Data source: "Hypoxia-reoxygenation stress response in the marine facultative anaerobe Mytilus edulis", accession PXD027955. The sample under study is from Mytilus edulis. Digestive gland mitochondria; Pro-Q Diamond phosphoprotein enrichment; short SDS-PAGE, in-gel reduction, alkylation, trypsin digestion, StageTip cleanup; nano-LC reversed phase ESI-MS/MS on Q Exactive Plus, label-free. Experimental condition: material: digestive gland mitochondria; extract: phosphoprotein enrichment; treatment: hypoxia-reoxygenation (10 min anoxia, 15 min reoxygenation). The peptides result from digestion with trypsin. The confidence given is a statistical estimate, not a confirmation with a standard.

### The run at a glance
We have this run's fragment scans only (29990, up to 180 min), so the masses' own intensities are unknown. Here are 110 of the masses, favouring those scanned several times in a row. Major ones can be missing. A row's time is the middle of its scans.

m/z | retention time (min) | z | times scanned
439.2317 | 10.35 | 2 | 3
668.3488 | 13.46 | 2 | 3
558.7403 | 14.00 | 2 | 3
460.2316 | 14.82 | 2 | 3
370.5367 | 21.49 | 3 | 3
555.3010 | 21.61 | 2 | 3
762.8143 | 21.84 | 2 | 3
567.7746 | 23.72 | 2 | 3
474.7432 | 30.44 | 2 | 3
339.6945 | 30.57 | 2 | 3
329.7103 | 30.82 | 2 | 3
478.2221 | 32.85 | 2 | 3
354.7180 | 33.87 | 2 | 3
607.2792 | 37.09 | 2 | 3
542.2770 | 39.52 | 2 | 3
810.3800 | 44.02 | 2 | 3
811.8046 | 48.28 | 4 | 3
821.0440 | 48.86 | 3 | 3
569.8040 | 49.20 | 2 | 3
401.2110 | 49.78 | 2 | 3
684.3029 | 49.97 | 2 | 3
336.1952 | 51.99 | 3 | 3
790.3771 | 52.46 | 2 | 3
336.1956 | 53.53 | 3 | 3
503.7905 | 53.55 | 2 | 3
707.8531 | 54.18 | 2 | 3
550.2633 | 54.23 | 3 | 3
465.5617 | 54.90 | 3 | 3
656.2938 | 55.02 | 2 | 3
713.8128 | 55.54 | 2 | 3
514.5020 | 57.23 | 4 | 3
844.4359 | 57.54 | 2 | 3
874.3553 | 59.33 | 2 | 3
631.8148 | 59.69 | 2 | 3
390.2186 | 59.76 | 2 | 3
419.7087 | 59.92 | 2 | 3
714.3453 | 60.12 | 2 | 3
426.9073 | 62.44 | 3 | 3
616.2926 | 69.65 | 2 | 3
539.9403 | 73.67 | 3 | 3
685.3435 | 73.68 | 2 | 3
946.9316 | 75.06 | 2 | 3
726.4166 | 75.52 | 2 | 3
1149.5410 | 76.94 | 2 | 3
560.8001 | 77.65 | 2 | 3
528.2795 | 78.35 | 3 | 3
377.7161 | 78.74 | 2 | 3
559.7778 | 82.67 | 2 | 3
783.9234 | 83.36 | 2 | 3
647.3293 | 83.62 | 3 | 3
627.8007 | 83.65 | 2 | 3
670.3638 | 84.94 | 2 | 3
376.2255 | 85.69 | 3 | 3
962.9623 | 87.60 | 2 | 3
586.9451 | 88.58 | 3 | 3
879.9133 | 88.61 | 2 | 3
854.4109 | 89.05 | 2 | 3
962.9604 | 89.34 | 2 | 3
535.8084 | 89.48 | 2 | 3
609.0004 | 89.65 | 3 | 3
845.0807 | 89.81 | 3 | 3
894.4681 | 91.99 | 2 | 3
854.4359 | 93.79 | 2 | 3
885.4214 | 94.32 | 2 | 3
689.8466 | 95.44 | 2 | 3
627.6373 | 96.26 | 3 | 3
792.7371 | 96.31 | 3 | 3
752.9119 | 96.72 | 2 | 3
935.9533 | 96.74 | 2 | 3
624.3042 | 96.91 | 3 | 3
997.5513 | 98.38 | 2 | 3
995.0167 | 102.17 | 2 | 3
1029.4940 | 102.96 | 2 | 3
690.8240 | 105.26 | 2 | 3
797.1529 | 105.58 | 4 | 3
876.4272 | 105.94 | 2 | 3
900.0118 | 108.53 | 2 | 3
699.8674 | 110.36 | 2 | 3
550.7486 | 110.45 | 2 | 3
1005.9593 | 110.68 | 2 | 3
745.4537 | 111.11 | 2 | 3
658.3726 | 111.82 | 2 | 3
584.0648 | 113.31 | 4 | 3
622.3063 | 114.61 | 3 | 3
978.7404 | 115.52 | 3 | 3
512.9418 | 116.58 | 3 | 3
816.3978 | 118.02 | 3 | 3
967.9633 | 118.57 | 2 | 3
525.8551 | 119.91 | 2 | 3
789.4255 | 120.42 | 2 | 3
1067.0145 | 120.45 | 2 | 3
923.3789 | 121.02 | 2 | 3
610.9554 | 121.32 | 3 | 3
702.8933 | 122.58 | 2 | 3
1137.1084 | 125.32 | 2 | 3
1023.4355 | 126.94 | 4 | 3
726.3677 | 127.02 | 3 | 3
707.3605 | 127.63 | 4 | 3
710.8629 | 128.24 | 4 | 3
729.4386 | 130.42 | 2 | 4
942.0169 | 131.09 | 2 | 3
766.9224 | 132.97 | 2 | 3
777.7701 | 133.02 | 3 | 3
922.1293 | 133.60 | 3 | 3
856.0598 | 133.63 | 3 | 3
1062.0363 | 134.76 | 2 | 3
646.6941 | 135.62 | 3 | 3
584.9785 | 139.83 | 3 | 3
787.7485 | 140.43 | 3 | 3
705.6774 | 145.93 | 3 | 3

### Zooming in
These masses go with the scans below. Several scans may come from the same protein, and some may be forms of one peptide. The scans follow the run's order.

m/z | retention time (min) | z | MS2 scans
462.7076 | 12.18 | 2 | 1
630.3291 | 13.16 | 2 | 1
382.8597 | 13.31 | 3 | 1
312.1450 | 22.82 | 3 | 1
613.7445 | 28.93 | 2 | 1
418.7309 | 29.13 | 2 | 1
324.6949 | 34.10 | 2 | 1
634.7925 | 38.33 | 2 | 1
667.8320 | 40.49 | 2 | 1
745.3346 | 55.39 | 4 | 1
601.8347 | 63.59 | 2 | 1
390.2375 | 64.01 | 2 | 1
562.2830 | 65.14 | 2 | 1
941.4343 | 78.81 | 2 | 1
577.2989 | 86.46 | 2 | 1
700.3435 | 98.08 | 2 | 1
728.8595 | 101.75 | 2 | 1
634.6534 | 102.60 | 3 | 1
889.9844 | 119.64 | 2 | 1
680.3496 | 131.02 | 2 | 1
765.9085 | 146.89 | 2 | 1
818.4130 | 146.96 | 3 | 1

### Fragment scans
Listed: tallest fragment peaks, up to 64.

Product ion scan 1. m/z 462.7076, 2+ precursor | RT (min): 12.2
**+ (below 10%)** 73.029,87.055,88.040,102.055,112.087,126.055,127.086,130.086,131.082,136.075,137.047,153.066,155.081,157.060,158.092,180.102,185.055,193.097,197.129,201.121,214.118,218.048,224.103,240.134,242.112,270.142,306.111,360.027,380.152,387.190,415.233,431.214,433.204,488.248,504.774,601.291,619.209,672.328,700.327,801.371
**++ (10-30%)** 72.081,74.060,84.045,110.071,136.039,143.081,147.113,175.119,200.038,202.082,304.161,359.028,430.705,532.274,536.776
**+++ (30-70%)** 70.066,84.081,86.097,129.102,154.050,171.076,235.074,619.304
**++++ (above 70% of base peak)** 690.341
Candidate sequences:
1. SM[Oxidation]ASVEER, probability 0.99
Peak labels:
- 690.341: y6
- 619.304: y5
- 171.076: b2-CH4SO
- 235.074: b2
- 304.161: y2
- 175.119: y1
- 430.705: parent-CH4SO^2
- 532.274: y4
- 84.045: E-H2O immonium
- 72.081: V immonium
- 102.055: E immonium
- 387.190: int ASVE
- 433.204: y3
- 242.112: b3-CH4SO
- 672.328: y6-H2O
- 306.111: b3
- 158.092: y1-NH3
- 601.291: y5-H2O
- 112.087: R-NH3 immonium

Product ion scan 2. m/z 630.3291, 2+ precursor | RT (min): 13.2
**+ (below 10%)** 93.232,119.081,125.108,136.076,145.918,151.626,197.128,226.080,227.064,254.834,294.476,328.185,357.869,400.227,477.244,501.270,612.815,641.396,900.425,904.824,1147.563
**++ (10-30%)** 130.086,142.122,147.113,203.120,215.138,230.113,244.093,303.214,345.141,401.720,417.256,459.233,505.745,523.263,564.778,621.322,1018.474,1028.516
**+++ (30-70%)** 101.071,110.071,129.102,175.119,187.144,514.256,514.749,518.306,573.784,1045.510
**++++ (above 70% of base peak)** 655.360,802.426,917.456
Candidate sequences:
1. LTQDFHTNKR, probability 0.99
Peak labels:
- 917.456: y7
- 655.360: y5
- 802.426: y6
- 514.749: y8-NH3^2
- 518.306: y4
- 573.784: y9^2
- 1045.510: y8
- 110.071: H immonium
- 175.119: y1
- 187.144: a2
- 101.071: Q immonium
- 514.256: y8-H2O^2
- 564.778: y9-H2O^2
- 523.263: y8^2
- 621.322: parent-H2O^2
- 401.720: y6^2
- 345.141: int TQD
- 417.256: y3
- 244.093: int QD
- 230.113: int TQ
- 459.233: y7^2
- 303.214: y2
- 215.138: b2
- 900.425: y7-NH3
- 197.128: b2-H2O
- 501.270: y4-NH3
- 400.227: y3-NH3
- 328.185: y5^2

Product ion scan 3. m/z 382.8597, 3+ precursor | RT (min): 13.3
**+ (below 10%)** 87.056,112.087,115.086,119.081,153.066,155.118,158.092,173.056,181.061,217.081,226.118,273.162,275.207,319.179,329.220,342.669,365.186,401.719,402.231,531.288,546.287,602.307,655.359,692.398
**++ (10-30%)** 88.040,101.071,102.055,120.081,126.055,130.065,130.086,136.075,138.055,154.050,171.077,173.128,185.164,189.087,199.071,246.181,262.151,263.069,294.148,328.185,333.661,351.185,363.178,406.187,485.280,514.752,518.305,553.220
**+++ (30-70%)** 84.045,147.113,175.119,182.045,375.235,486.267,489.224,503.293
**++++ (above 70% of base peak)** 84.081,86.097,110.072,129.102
Relative to scan 2, this peptide measures about 113.09 Da lighter. Recurring here: scan 2's y1, y4, y5, y5^2 and y6^2.
Candidate sequences:
1. TQDFHTNKR, probability 0.60
Peak labels:
- 84.081: K-NH3 immonium
- 110.072: H immonium
- 84.045: Q-NH3 immonium
- 175.119: y1
- 518.305: y4
- 120.081: F immonium
- 514.752: y8-NH3^2
- 328.185: y5^2
- 88.040: D immonium
- 101.071: Q immonium
- 401.719: y6^2
- 112.087: R-NH3 immonium
- 158.092: y1-NH3
- 87.056: N immonium
- 655.359: y5
- 319.179: y5-H2O^2

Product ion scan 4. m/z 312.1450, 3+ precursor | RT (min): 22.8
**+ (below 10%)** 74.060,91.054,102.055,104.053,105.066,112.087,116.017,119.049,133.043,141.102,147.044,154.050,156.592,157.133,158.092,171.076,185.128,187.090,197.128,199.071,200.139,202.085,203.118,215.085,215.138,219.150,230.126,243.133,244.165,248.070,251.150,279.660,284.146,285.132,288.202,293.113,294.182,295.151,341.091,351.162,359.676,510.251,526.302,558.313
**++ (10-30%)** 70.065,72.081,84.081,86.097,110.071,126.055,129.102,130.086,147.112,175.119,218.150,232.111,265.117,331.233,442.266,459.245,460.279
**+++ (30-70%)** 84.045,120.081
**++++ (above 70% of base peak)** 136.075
Candidate sequences:
1. ESC[Carbamidomethyl]VFHR, probability 0.98
Peak labels:
- 120.081: F immonium
- 84.045: E-H2O immonium
- 459.245: y3
- 175.119: y1
- 72.081: V immonium
- 110.071: H immonium
- 558.313: y4
- 133.043: C(cam) immonium
- 102.055: a1
- 230.126: y3^2
- 351.162: y5-NH3^2
- 279.660: y4^2
- 156.592: y2^2
- 359.676: y5^2
- 295.151: y2-NH3
- 199.071: b2-H2O
- 112.087: R-NH3 immonium
- 158.092: y1-NH3

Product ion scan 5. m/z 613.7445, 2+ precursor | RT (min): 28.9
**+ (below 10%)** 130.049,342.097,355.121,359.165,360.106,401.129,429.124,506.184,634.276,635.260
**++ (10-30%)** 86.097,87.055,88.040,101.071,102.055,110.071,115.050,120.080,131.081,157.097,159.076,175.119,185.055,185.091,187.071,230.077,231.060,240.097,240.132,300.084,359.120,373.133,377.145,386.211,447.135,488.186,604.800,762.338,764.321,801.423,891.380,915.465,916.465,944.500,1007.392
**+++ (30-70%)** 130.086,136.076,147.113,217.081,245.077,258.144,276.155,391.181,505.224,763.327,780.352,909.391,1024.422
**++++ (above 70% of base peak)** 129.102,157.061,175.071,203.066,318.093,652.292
Candidate sequences:
1. SDDEQFNDEK, probability 0.99
Peak labels:
- 129.102: y1-H2O
- 652.292: y5
- 203.066: b2
- 175.071: a2
- 318.093: b3
- 147.113: y1
- 505.224: y4
- 258.144: y2-H2O
- 276.155: y2
- 763.327: y6-NH3
- 1024.422: y8
- 391.181: y3
- 780.352: y6
- 245.077: int DE
- 909.391: y7
- 130.086: y1-NH3
- 217.081: int DE-CO
- 120.080: F immonium
- 102.055: E immonium
- 101.071: Q immonium
- 185.055: b2-H2O
- 88.040: D immonium
- 373.133: int DEQ
- 377.145: int FND
- 300.084: b3-H2O
- 891.380: y7-H2O
- 762.338: y6-H2O
- 231.060: int DD
- 230.077: int ND
- 447.135: b4
- 87.055: N immonium
- 1007.392: y8-NH3
- 359.120: int NDE
- 635.260: y5-NH3
- 634.276: y5-H2O
- 355.121: int DEQ-H2O
- 506.184: int FNDE
- 360.106: int DDE
- 429.124: b4-H2O

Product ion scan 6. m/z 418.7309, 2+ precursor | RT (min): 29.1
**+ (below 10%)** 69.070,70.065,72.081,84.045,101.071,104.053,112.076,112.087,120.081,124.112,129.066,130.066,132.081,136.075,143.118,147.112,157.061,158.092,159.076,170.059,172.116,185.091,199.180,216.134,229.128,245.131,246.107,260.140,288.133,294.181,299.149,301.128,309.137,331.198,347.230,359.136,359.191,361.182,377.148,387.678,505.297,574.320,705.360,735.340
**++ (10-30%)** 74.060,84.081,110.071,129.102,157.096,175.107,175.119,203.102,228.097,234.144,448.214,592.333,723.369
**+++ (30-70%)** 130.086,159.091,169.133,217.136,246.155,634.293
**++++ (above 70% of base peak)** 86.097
Candidate sequences:
1. IMSSALSK, probability 0.99
Peak labels:
- 86.097: L/I immonium
- 130.086: y1-NH3
- 217.136: a2
- 592.333: y6
- 129.102: y1-H2O
- 234.144: y2
- 723.369: y7
- 84.081: K-NH3 immonium
- 228.097: int SSA-H2O
- 246.107: int SSA
- 147.112: y1
- 104.053: M immonium
- 347.230: y3
- 505.297: y5
- 216.134: y2-H2O
- 245.131: b2
- 359.191: int SSAL
- 705.360: y7-H2O
- 574.320: y6-H2O
- 377.148: int MSSA

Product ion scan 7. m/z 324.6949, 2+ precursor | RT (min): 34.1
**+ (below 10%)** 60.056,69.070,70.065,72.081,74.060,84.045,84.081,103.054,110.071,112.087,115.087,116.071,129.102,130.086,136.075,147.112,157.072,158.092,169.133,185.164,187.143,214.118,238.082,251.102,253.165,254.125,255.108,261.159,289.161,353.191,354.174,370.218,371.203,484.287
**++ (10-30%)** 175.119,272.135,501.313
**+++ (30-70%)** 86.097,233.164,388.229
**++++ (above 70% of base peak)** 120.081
Candidate sequences: unassigned

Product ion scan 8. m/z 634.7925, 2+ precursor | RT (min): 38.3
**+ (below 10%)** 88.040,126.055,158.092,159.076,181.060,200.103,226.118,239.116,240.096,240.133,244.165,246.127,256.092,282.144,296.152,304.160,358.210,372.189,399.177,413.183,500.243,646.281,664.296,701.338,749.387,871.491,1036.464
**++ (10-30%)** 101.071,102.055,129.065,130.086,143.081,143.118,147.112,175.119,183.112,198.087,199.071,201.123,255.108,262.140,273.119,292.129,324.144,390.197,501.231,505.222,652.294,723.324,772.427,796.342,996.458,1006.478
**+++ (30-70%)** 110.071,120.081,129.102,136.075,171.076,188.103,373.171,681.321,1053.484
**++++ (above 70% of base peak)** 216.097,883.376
Candidate sequences:
1. NTGLSDYQQDK, probability 0.99
Peak labels:
- 216.097: b2
- 883.376: y7
- 129.102: y1-H2O
- 1053.484: y9
- 373.171: y3-NH3
- 681.321: y5
- 188.103: a2
- 136.075: Y immonium
- 147.112: y1
- 273.119: b3
- 199.071: b2-NH3
- 201.123: int LS
- 390.197: y3
- 262.140: y2
- 796.342: y6
- 501.231: y4-NH3
- 255.108: b3-H2O
- 130.086: y1-NH3
- 198.087: b2-H2O
- 996.458: y8
- 292.129: int YQ
- 101.071: Q immonium
- 183.112: int LS-H2O
- 88.040: D immonium
- 372.189: y3-H2O
- 500.243: y4-H2O
- 664.296: y5-NH3
- 159.076: int TG
- 1036.464: y9-NH3
- 256.092: b3-NH3

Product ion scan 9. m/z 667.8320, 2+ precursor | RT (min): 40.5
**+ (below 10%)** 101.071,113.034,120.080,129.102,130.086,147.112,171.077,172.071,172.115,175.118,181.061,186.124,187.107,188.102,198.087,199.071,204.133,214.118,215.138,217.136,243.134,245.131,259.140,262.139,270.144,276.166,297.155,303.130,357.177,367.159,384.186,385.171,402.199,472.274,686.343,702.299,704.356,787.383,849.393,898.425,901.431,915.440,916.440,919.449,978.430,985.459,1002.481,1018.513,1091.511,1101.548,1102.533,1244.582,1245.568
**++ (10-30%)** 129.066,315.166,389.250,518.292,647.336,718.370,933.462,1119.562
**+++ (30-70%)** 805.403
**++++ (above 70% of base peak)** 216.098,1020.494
Candidate sequences:
1. TNVSQSAEEIRT, probability 0.99
Peak labels:
- 216.098: b2
- 1020.494: y9
- 805.403: y7
- 1119.562: y10
- 933.462: y8
- 718.370: y6
- 315.166: b3
- 389.250: y3
- 518.292: y4
- 647.336: y5
- 916.440: y8-NH3
- 276.166: y2
- 199.071: b2-NH3
- 188.102: a2
- 1002.481: y9-H2O
- 198.087: b2-H2O
- 385.171: b4-NH3
- 186.124: int NV-CO
- 384.186: b4-H2O
- 101.071: Q immonium
- 402.199: b4
- 1102.533: y10-NH3
- 214.118: int NV
- 187.107: int VS
- 259.140: y2-NH3
- 297.155: b3-H2O
- 215.138: int EI-CO
- 1101.548: y10-H2O
- 243.134: int EI
- 303.130: int SQS

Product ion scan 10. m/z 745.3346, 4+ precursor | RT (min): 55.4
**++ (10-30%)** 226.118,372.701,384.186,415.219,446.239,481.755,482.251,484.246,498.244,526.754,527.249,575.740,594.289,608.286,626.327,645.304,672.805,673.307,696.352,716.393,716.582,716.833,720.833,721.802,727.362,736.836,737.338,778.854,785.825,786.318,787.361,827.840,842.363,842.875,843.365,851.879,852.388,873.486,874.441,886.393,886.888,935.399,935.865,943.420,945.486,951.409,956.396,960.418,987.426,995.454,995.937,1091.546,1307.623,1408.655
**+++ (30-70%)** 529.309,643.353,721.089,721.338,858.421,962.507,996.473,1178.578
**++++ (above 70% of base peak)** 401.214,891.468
Candidate sequences:
1. ANRAS[Phospho]YVNHGYEQTESEAFTNKPER, probability 0.95
Peak labels:
- 401.214: y3
- 891.468: y7
- 643.353: y5
- 858.421: b8-H3PO4
- 962.507: y8
- 721.338: parent-H3PO4^4 iso2
- 1178.578: y10
- 529.309: y4
- 721.089: parent-H3PO4^4 iso1
- 482.251: b5-H3PO4
- 737.338: b13-H3PO4^2 iso1
- 526.754: b10-H3PO4^2
- 995.454: b18-H3PO4^2
- 956.396: b8
- 673.307: b12-H3PO4^2 iso1
- 645.304: b6-H3PO4
- 736.836: b13-H3PO4^2
- 721.802: b12^2
- 481.755: y8^2
- 943.420: y16^2
- 1091.546: y9
- 727.362: y6-NH3
- 720.833: parent-H3PO4^4
- 787.361: b14-H3PO4^2
- 446.239: y7^2
- 575.740: b10^2
- 672.805: b12-H3PO4^2
- 626.327: y5-NH3
- 1408.655: y12
- 935.399: b24^3
- 851.879: b15-H3PO4^2
- 874.441: y7-NH3
- 608.286: b11-H3PO4^2
- 372.701: y6^2
- 827.840: b14-NH3^2
- 842.363: b7
- 785.825: b13^2
- 1307.623: y11
- 384.186: y3-NH3
- 935.865: b16-NH3^2
- 498.244: b9-H3PO4^2
- 945.486: y8-NH3

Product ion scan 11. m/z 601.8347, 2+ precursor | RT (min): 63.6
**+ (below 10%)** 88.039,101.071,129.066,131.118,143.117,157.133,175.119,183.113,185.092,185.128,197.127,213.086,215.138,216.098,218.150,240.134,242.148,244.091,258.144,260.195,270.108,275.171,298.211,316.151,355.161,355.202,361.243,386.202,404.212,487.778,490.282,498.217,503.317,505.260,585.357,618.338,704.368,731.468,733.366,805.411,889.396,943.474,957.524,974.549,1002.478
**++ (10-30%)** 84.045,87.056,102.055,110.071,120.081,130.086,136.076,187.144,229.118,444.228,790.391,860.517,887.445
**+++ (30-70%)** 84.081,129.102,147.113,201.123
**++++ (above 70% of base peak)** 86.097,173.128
Candidate sequences:
1. DLNEKLETLK, probability 0.99
Peak labels:
- 86.097: L/I immonium
- 201.123: a2
- 129.102: y1-H2O
- 84.081: K-NH3 immonium
- 147.113: y1
- 130.086: y1-NH3
- 229.118: b2
- 84.045: E-H2O immonium
- 87.056: N immonium
- 860.517: y7
- 102.055: E immonium
- 974.549: y8
- 731.468: y6
- 487.778: y8^2
- 361.243: y3
- 88.039: a1
- 490.282: y4
- 260.195: y2
- 943.474: b8
- 585.357: y5-H2O
- 957.524: y8-NH3

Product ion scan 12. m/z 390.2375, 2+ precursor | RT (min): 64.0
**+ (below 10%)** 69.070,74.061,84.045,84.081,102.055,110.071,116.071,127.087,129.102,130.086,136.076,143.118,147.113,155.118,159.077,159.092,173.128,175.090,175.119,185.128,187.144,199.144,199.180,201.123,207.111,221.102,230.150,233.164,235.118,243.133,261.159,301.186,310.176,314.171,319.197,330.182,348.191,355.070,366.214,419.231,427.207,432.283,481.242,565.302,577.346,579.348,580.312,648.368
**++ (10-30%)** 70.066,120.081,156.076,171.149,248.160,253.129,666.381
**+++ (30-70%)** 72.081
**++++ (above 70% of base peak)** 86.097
Candidate sequences:
1. LSFLATK, probability 0.99
Peak labels:
- 86.097: L/I immonium
- 120.081: F immonium
- 666.381: y6
- 248.160: y2
- 319.197: y3
- 173.128: a2
- 147.113: y1
- 129.102: y1-H2O
- 579.348: y5
- 84.081: K-NH3 immonium
- 432.283: y4
- 348.191: b3
- 130.086: y1-NH3
- 261.159: int FL
- 201.123: b2
- 230.150: y2-H2O
- 233.164: int FL-CO
- 185.128: int LA
- 74.061: T immonium
- 419.231: int SFLA
- 301.186: y3-H2O
- 330.182: b3-H2O
- 648.368: y6-H2O

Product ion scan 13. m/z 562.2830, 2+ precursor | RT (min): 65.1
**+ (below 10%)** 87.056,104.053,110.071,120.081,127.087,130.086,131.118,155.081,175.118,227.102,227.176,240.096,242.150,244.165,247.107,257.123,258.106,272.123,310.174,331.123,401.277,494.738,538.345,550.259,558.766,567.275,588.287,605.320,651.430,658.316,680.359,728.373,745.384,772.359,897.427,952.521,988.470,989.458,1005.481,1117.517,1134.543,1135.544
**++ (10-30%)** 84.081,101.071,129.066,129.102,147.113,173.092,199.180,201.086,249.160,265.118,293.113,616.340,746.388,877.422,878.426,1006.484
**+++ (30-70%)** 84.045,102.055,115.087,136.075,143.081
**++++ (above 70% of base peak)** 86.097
Candidate sequences:
1. TNDLLAADYK, probability 0.99
Peak labels:
- 86.097: L/I immonium
- 136.075: Y immonium
- 129.102: y1-H2O
- 84.081: K-NH3 immonium
- 1006.484: y9-NH3 iso1
- 147.113: y1
- 1005.481: y9-NH3
- 331.123: b3
- 258.106: int AAD
- 87.056: N immonium
- 310.174: y2
- 130.086: y1-NH3
- 567.275: y5
- 680.359: y6

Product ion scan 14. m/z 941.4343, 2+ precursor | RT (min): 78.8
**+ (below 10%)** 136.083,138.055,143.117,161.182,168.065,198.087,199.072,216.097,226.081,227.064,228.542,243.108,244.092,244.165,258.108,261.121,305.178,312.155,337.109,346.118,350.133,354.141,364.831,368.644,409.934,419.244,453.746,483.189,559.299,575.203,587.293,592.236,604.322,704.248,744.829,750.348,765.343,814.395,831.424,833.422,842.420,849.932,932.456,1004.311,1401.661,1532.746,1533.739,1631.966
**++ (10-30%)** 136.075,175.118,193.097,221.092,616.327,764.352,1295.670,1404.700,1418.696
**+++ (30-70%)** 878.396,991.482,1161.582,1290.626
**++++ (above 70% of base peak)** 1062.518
Candidate sequences:
1. GYENQEVALNC[Carbamidomethyl]GQMLR, probability 0.99
Peak labels:
- 1062.518: y9
- 1161.582: y10
- 878.396: y7
- 991.482: y8
- 1290.626: y11
- 193.097: a2
- 764.352: y6
- 136.075: Y immonium
- 175.118: y1
- 221.092: b2
- 1418.696: y12
- 226.081: int EN-H2O
- 575.203: b5-NH3
- 604.322: y5
- 1401.661: y12-NH3
- 587.293: y5-NH3
- 704.248: b6-NH3
- 244.092: int EN
- 350.133: b3
- 243.108: int NQ
- 419.244: y3
- 592.236: b5
- 346.118: int C[Carbamidomethyl]GQ
- 258.108: int QE
- 216.097: int EN-CO

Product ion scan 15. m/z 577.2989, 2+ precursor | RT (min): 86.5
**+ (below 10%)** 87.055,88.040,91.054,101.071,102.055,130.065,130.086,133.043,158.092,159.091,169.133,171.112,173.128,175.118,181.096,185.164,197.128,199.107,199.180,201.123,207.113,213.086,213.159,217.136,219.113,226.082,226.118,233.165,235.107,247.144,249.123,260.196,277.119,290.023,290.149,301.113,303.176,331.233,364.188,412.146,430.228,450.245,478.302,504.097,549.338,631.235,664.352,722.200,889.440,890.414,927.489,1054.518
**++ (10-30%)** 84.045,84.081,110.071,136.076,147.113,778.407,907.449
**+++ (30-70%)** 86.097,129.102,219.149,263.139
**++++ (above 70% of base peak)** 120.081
Candidate sequences:
1. VFENDAFALK, probability 0.99
Peak labels:
- 120.081: F immonium
- 86.097: L/I immonium
- 129.102: y1-H2O
- 219.149: a2
- 84.081: K-NH3 immonium
- 907.449: y8
- 147.113: y1
- 84.045: E-H2O immonium
- 778.407: y7
- 130.086: y1-NH3
- 260.196: y2
- 247.144: b2
- 249.123: int FE-CO
- 331.233: y3
- 1054.518: y9
- 549.338: y5
- 478.302: y4
- 102.055: E immonium
- 277.119: int FE
- 889.440: y8-H2O
- 87.055: N immonium
- 219.113: int AF
- 301.113: int NDA
- 88.040: D immonium
- 290.149: int AFA

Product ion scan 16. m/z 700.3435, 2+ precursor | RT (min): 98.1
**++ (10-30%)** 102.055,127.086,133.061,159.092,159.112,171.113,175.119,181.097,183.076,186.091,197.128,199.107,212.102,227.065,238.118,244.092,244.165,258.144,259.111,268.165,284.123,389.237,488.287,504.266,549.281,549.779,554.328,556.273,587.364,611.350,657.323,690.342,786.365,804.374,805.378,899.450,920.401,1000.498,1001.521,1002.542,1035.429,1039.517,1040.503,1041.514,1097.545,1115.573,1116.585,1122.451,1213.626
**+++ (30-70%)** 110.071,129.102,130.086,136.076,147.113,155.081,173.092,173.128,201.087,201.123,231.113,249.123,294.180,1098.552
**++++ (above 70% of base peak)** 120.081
Candidate sequences:
1. EATPTIETFDFK with an M+1 precursor, probability 0.99
Peak labels:
- 120.081: F immonium
- 294.180: y2
- 147.113: y1
- 129.102: y1-H2O
- 1098.552: y9 iso1
- 130.086: y1-NH3
- 173.092: a2
- 201.087: b2
- 786.365: y6
- 1097.545: y9
- 102.055: a1
- 899.450: y7
- 1000.498: y8
- 657.323: y5
- 183.076: b2-H2O
- 549.779: y9^2 iso1
- 549.281: y9^2
- 284.123: b3-H2O
- 556.273: y4

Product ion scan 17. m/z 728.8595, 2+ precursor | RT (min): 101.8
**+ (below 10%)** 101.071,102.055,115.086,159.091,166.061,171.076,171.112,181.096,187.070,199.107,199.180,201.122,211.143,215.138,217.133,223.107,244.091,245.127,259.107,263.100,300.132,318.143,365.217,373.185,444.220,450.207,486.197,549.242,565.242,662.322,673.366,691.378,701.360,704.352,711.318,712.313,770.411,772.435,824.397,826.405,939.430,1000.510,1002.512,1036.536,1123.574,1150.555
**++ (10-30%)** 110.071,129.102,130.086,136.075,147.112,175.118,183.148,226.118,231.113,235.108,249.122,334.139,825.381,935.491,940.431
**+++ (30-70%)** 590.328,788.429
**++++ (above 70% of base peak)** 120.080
Candidate sequences:
1. ADFSTFPTPQFAK, probability 0.99
Peak labels:
- 120.080: F immonium
- 788.429: y7
- 590.328: y5
- 129.102: y1-H2O
- 147.112: y1
- 226.118: int PQ
- 935.491: y8
- 235.108: int FS
- 231.113: int TF-H2O
- 130.086: y1-NH3
- 334.139: b3
- 249.122: int TF
- 245.127: int FP
- 373.185: int PQF
- 365.217: y3
- 770.411: y7-H2O
- 187.070: b2
- 101.071: Q immonium
- 1123.574: y10
- 444.220: int PQFA
- 1036.536: y9
- 201.122: y2-NH3
- 217.133: int FP-CO
- 691.378: y6
- 263.100: int DF
- 171.112: int PT-CO
- 199.107: int PT
- 181.096: int PT-H2O
- 673.366: y6-H2O

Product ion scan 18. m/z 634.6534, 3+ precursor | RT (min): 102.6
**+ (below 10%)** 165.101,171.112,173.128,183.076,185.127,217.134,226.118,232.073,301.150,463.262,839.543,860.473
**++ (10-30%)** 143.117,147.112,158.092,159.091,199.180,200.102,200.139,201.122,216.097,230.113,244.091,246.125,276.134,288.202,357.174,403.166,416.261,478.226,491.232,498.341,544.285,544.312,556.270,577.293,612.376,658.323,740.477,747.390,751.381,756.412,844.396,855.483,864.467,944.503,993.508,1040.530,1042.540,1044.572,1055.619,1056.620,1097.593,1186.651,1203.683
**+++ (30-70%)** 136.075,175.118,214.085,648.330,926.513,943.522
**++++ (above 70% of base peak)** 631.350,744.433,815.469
Candidate sequences:
1. AQNELC[Carbamidomethyl]AATQALSQQLR, probability 0.99
Peak labels:
- 631.350: y5
- 815.469: y7
- 744.433: y6
- 175.118: y1
- 926.513: y8-NH3
- 943.522: y8
- 544.312: y4
- 200.102: b2
- 1044.572: y9
- 244.091: int NE
- 403.166: int ELC[Carbamidomethyl]
- 201.122: int LS
- 288.202: y2
- 158.092: y1-NH3
- 357.174: int NEL
- 416.261: y3
- 556.270: b5
- 1186.651: y11
- 216.097: int SQ
- 230.113: int TQ
- 1097.593: y10-H2O
- 185.127: int AL
- 463.262: y8-H2O^2
- 173.128: int LS-CO
- 232.073: int C[Carbamidomethyl]A
- 183.076: b2-NH3
- 301.150: int ATQ

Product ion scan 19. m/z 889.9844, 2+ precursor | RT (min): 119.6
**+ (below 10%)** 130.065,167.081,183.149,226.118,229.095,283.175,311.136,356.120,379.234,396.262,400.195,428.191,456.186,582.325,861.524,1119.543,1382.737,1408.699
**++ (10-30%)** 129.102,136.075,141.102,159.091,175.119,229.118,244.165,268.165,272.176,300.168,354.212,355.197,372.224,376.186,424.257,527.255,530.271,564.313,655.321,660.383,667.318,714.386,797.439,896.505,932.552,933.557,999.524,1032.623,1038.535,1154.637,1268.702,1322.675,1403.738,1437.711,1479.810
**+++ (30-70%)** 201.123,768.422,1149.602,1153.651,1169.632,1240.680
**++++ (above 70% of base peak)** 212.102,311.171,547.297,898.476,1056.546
Candidate sequences:
1. LWPNVLGTPSGWVQPK, probability 0.99
Peak labels:
- 898.476: y8
- 311.171: int PNV
- 1056.546: y10
- 1169.632: y11
- 1479.810: y14
- 424.257: int PNVL
- 159.091: W immonium
- 244.165: y2
- 655.321: int PSGWVQ
- 355.197: y3-NH3
- 999.524: y9
- 272.176: a2
- 1268.702: y12
- 129.102: y1-H2O
- 354.212: y3-H2O
- 372.224: y3
- 1038.535: y10-H2O
- 300.168: b2
- 714.386: y6
- 582.325: int PNVLGT
- 428.191: int PSGW
- 1382.737: y13
Likely also present: DIFYSGSIVHIPQFR, charge 2, m/z 889.97; its peaks: y1 175.119, b2 229.118, b3 376.186, y4 547.297, y5 660.383, y6 797.439, y7 896.505, b10 1119.543, y10 1153.651, y11 1240.680, y12 1403.738

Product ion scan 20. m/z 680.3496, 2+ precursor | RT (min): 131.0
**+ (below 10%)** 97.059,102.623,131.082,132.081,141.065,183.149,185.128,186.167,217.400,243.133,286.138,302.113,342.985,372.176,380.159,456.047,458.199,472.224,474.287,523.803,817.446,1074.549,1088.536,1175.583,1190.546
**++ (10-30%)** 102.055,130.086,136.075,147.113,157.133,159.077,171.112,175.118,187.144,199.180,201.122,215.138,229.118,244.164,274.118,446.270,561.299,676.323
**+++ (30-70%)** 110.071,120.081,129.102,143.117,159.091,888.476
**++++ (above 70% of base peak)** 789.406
Candidate sequences:
1. GIDWVIDDIASR, probability 0.99
Peak labels:
- 789.406: y7
- 159.091: W immonium
- 888.476: y8
- 143.117: a2
- 157.133: int IA-CO
- 676.323: y6
- 446.270: y4
- 175.118: y1
- 171.112: b2
- 201.122: int ID-CO
- 159.077: int AS
- 561.299: y5
- 274.118: int DW-CO
- 229.118: int ID
- 185.128: int IA
- 141.065: int AS-H2O
- 286.138: b3
- 302.113: int DW
- 1074.549: y9
- 131.082: int AS-CO

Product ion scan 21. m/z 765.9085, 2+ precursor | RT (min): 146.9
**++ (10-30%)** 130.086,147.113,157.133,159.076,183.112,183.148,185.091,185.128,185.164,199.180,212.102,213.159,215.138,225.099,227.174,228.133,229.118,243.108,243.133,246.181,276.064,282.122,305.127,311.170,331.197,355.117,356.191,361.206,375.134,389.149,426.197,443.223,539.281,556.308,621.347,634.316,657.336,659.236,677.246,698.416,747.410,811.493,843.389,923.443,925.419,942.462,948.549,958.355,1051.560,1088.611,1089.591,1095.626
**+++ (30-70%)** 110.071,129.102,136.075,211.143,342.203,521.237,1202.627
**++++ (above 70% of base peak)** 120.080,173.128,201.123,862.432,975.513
Candidate sequences:
1. SLQNLIDLIC[Carbamidomethyl]DVK, probability 0.90
Peak labels:
- 975.513: y8
- 201.123: b2
- 862.432: y7
- 173.128: a2
- 129.102: y1-H2O
- 521.237: y4
- 1202.627: y10
- 342.203: int LID
- 147.113: y1
- 1088.611: y9
- 130.086: y1-NH3
- 634.316: y5
- 747.410: y6
- 243.108: int QN
- 556.308: b5
- 227.174: int LI
- 229.118: int ID
- 246.181: y2
- 356.191: int LQN
- 228.133: int NL
- 657.336: y11-NH3^2
- 539.281: b5-NH3
- 276.064: int C[Carbamidomethyl]D
- 361.206: y3
- 375.134: int C[Carbamidomethyl]DV
- 199.180: int LI-CO
- 311.170: b3-H2O
- 389.149: int IC[Carbamidomethyl]D
- 443.223: b4
- 183.112: b2-H2O
- 426.197: b4-NH3

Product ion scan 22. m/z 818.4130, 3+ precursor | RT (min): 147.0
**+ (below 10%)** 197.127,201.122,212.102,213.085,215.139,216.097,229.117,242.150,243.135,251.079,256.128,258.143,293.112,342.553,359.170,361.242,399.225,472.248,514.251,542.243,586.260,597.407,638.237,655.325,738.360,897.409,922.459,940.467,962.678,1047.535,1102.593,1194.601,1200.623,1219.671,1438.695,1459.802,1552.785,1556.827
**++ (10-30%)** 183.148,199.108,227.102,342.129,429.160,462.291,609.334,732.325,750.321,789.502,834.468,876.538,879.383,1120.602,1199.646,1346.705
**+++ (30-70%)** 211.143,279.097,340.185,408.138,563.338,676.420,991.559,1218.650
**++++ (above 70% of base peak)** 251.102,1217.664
Candidate sequences:
1. DYEIQTFPLEPEDSILTTTLK, probability 0.99
Peak labels:
- 1217.664: y11
- 251.102: a2
- 408.138: b3
- 676.420: y6
- 991.559: y9
- 340.185: int PLE
- 563.338: y5
- 279.097: b2
- 211.143: int PL
- 183.148: int PL-CO
- 609.334: y11^2
- 1120.602: y10
- 876.538: y8
- 342.129: int PED
- 227.102: int EP
- 879.383: b7-H2O
- 462.291: y4
- 789.502: y7
- 732.325: b6-H2O
- 750.321: b6
- 199.108: int EP-CO
- 1346.705: y12
- 429.160: int PEDS
- 1199.646: y11-H2O
- 1102.593: y10-H2O
- 215.139: int LT
- 293.112: int YE
- 897.409: b7
- 1556.827: y14
- 1459.802: y13
- 243.135: int EI
- 201.122: int SI
- 242.150: int IQ
- 542.243: int PEDSI
- 1200.623: y11-NH3
- 655.325: int PEDSIL
- 197.127: int LT-H2O
- 361.242: y3

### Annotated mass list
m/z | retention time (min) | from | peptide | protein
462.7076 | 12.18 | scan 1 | SM[Oxidation]ASVEER | MRPS30 (A0A8S3SB90)
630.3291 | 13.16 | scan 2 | LTQDFHTNKR | Small ribosomal subunit protein eS17 (A0A8S3QLB0)
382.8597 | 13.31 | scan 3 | TQDFHTNKR (uncertain) | Small ribosomal subunit protein eS17 (A0A8S3QLB0), if the peptide is right
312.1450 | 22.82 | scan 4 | ESC[Carbamidomethyl]VFHR | protein-serine/threonine phosphatase (A0A8S3SSZ2)
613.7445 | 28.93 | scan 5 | SDDEQFNDEK | CAB39 (A0A8S3UV17)
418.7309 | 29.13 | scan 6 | IMSSALSK | Dynactin subunit 1 (A0A8S3PUC1)
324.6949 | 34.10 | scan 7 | unknown | -
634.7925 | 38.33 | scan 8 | NTGLSDYQQDK | MRPS30 (A0A8S3SB90)
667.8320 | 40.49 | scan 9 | TNVSQSAEEIRT | Uncharacterized protein (A0A8S3VHP3)
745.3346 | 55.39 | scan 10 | ANRAS[Phospho]YVNHGYEQTESEAFTNKPER | Uncharacterized protein (A0A8S3VHP3)
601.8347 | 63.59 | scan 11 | DLNEKLETLK | Dynactin subunit 1 (A0A8S3PUC1)
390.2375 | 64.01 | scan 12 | LSFLATK | MRPS30 (A0A8S3SB90)
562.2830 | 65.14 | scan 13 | TNDLLAADYK | Poly [ADP-ribose] polymerase (A0A8S3U710)
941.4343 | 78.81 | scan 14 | GYENQEVALNC[Carbamidomethyl]GQMLR | CAB39 (A0A8S3UV17)
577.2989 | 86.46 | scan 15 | VFENDAFALK | APPL1 (A0A8S3QWJ6)
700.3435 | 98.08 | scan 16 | EATPTIETFDFK with an M+1 precursor | Dynactin subunit 1 (A0A8S3PUC1)
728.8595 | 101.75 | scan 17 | ADFSTFPTPQFAK | Dynactin subunit 1 (A0A8S3PUC1)
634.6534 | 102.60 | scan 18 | AQNELC[Carbamidomethyl]AATQALSQQLR | APPL1 (A0A8S3QWJ6)
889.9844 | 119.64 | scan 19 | LWPNVLGTPSGWVQPK | MRPS30 (A0A8S3SB90)
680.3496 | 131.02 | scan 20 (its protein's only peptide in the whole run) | GIDWVIDDIASR | ADP-ribosylation factor-like protein 2 (A0A8S3S6C8) (rests on one peptide)
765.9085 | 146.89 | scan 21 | SLQNLIDLIC[Carbamidomethyl]DVK | Poly [ADP-ribose] polymerase (A0A8S3U710)
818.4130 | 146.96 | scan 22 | DYEIQTFPLEPEDSILTTTLK | APPL1 (A0A8S3QWJ6)

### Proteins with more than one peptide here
- Scans 1, 8, 12 and 19: 4 peptides of MRPS30 (MEDL_32520, A0A8S3SB90). These scans cover residues 76-90, 107-117 and 289-304 of its 491 residues.
- Scans 5 and 14: 2 peptides of CAB39 (MEDL_61251, A0A8S3UV17). These scans cover residues 132-147 and 313-322 of its 338 residues.
- Scans 6, 11, 16 and 17: 4 peptides of Dynactin subunit 1 (MEDL_2336, A0A8S3PUC1). These scans cover residues 280-289, 599-610, 1281-1293 and 1457-1464 of its 1593 residues.
- Scans 9 and 10: 2 peptides of Uncharacterized protein (MEDL_67602, A0A8S3VHP3). These scans cover residues 89-113 and 214-225 of its 225 residues.
- Scans 13 and 21: 2 peptides of Poly [ADP-ribose] polymerase (MEDL_50812, A0A8S3U710). These scans cover residues 375-387 and 631-640 of its 716 residues.
- Scans 15, 18 and 22: 3 peptides of APPL1 (MEDL_13480, A0A8S3QWJ6). These scans cover residues 25-34 and 50-87 of its 484 residues.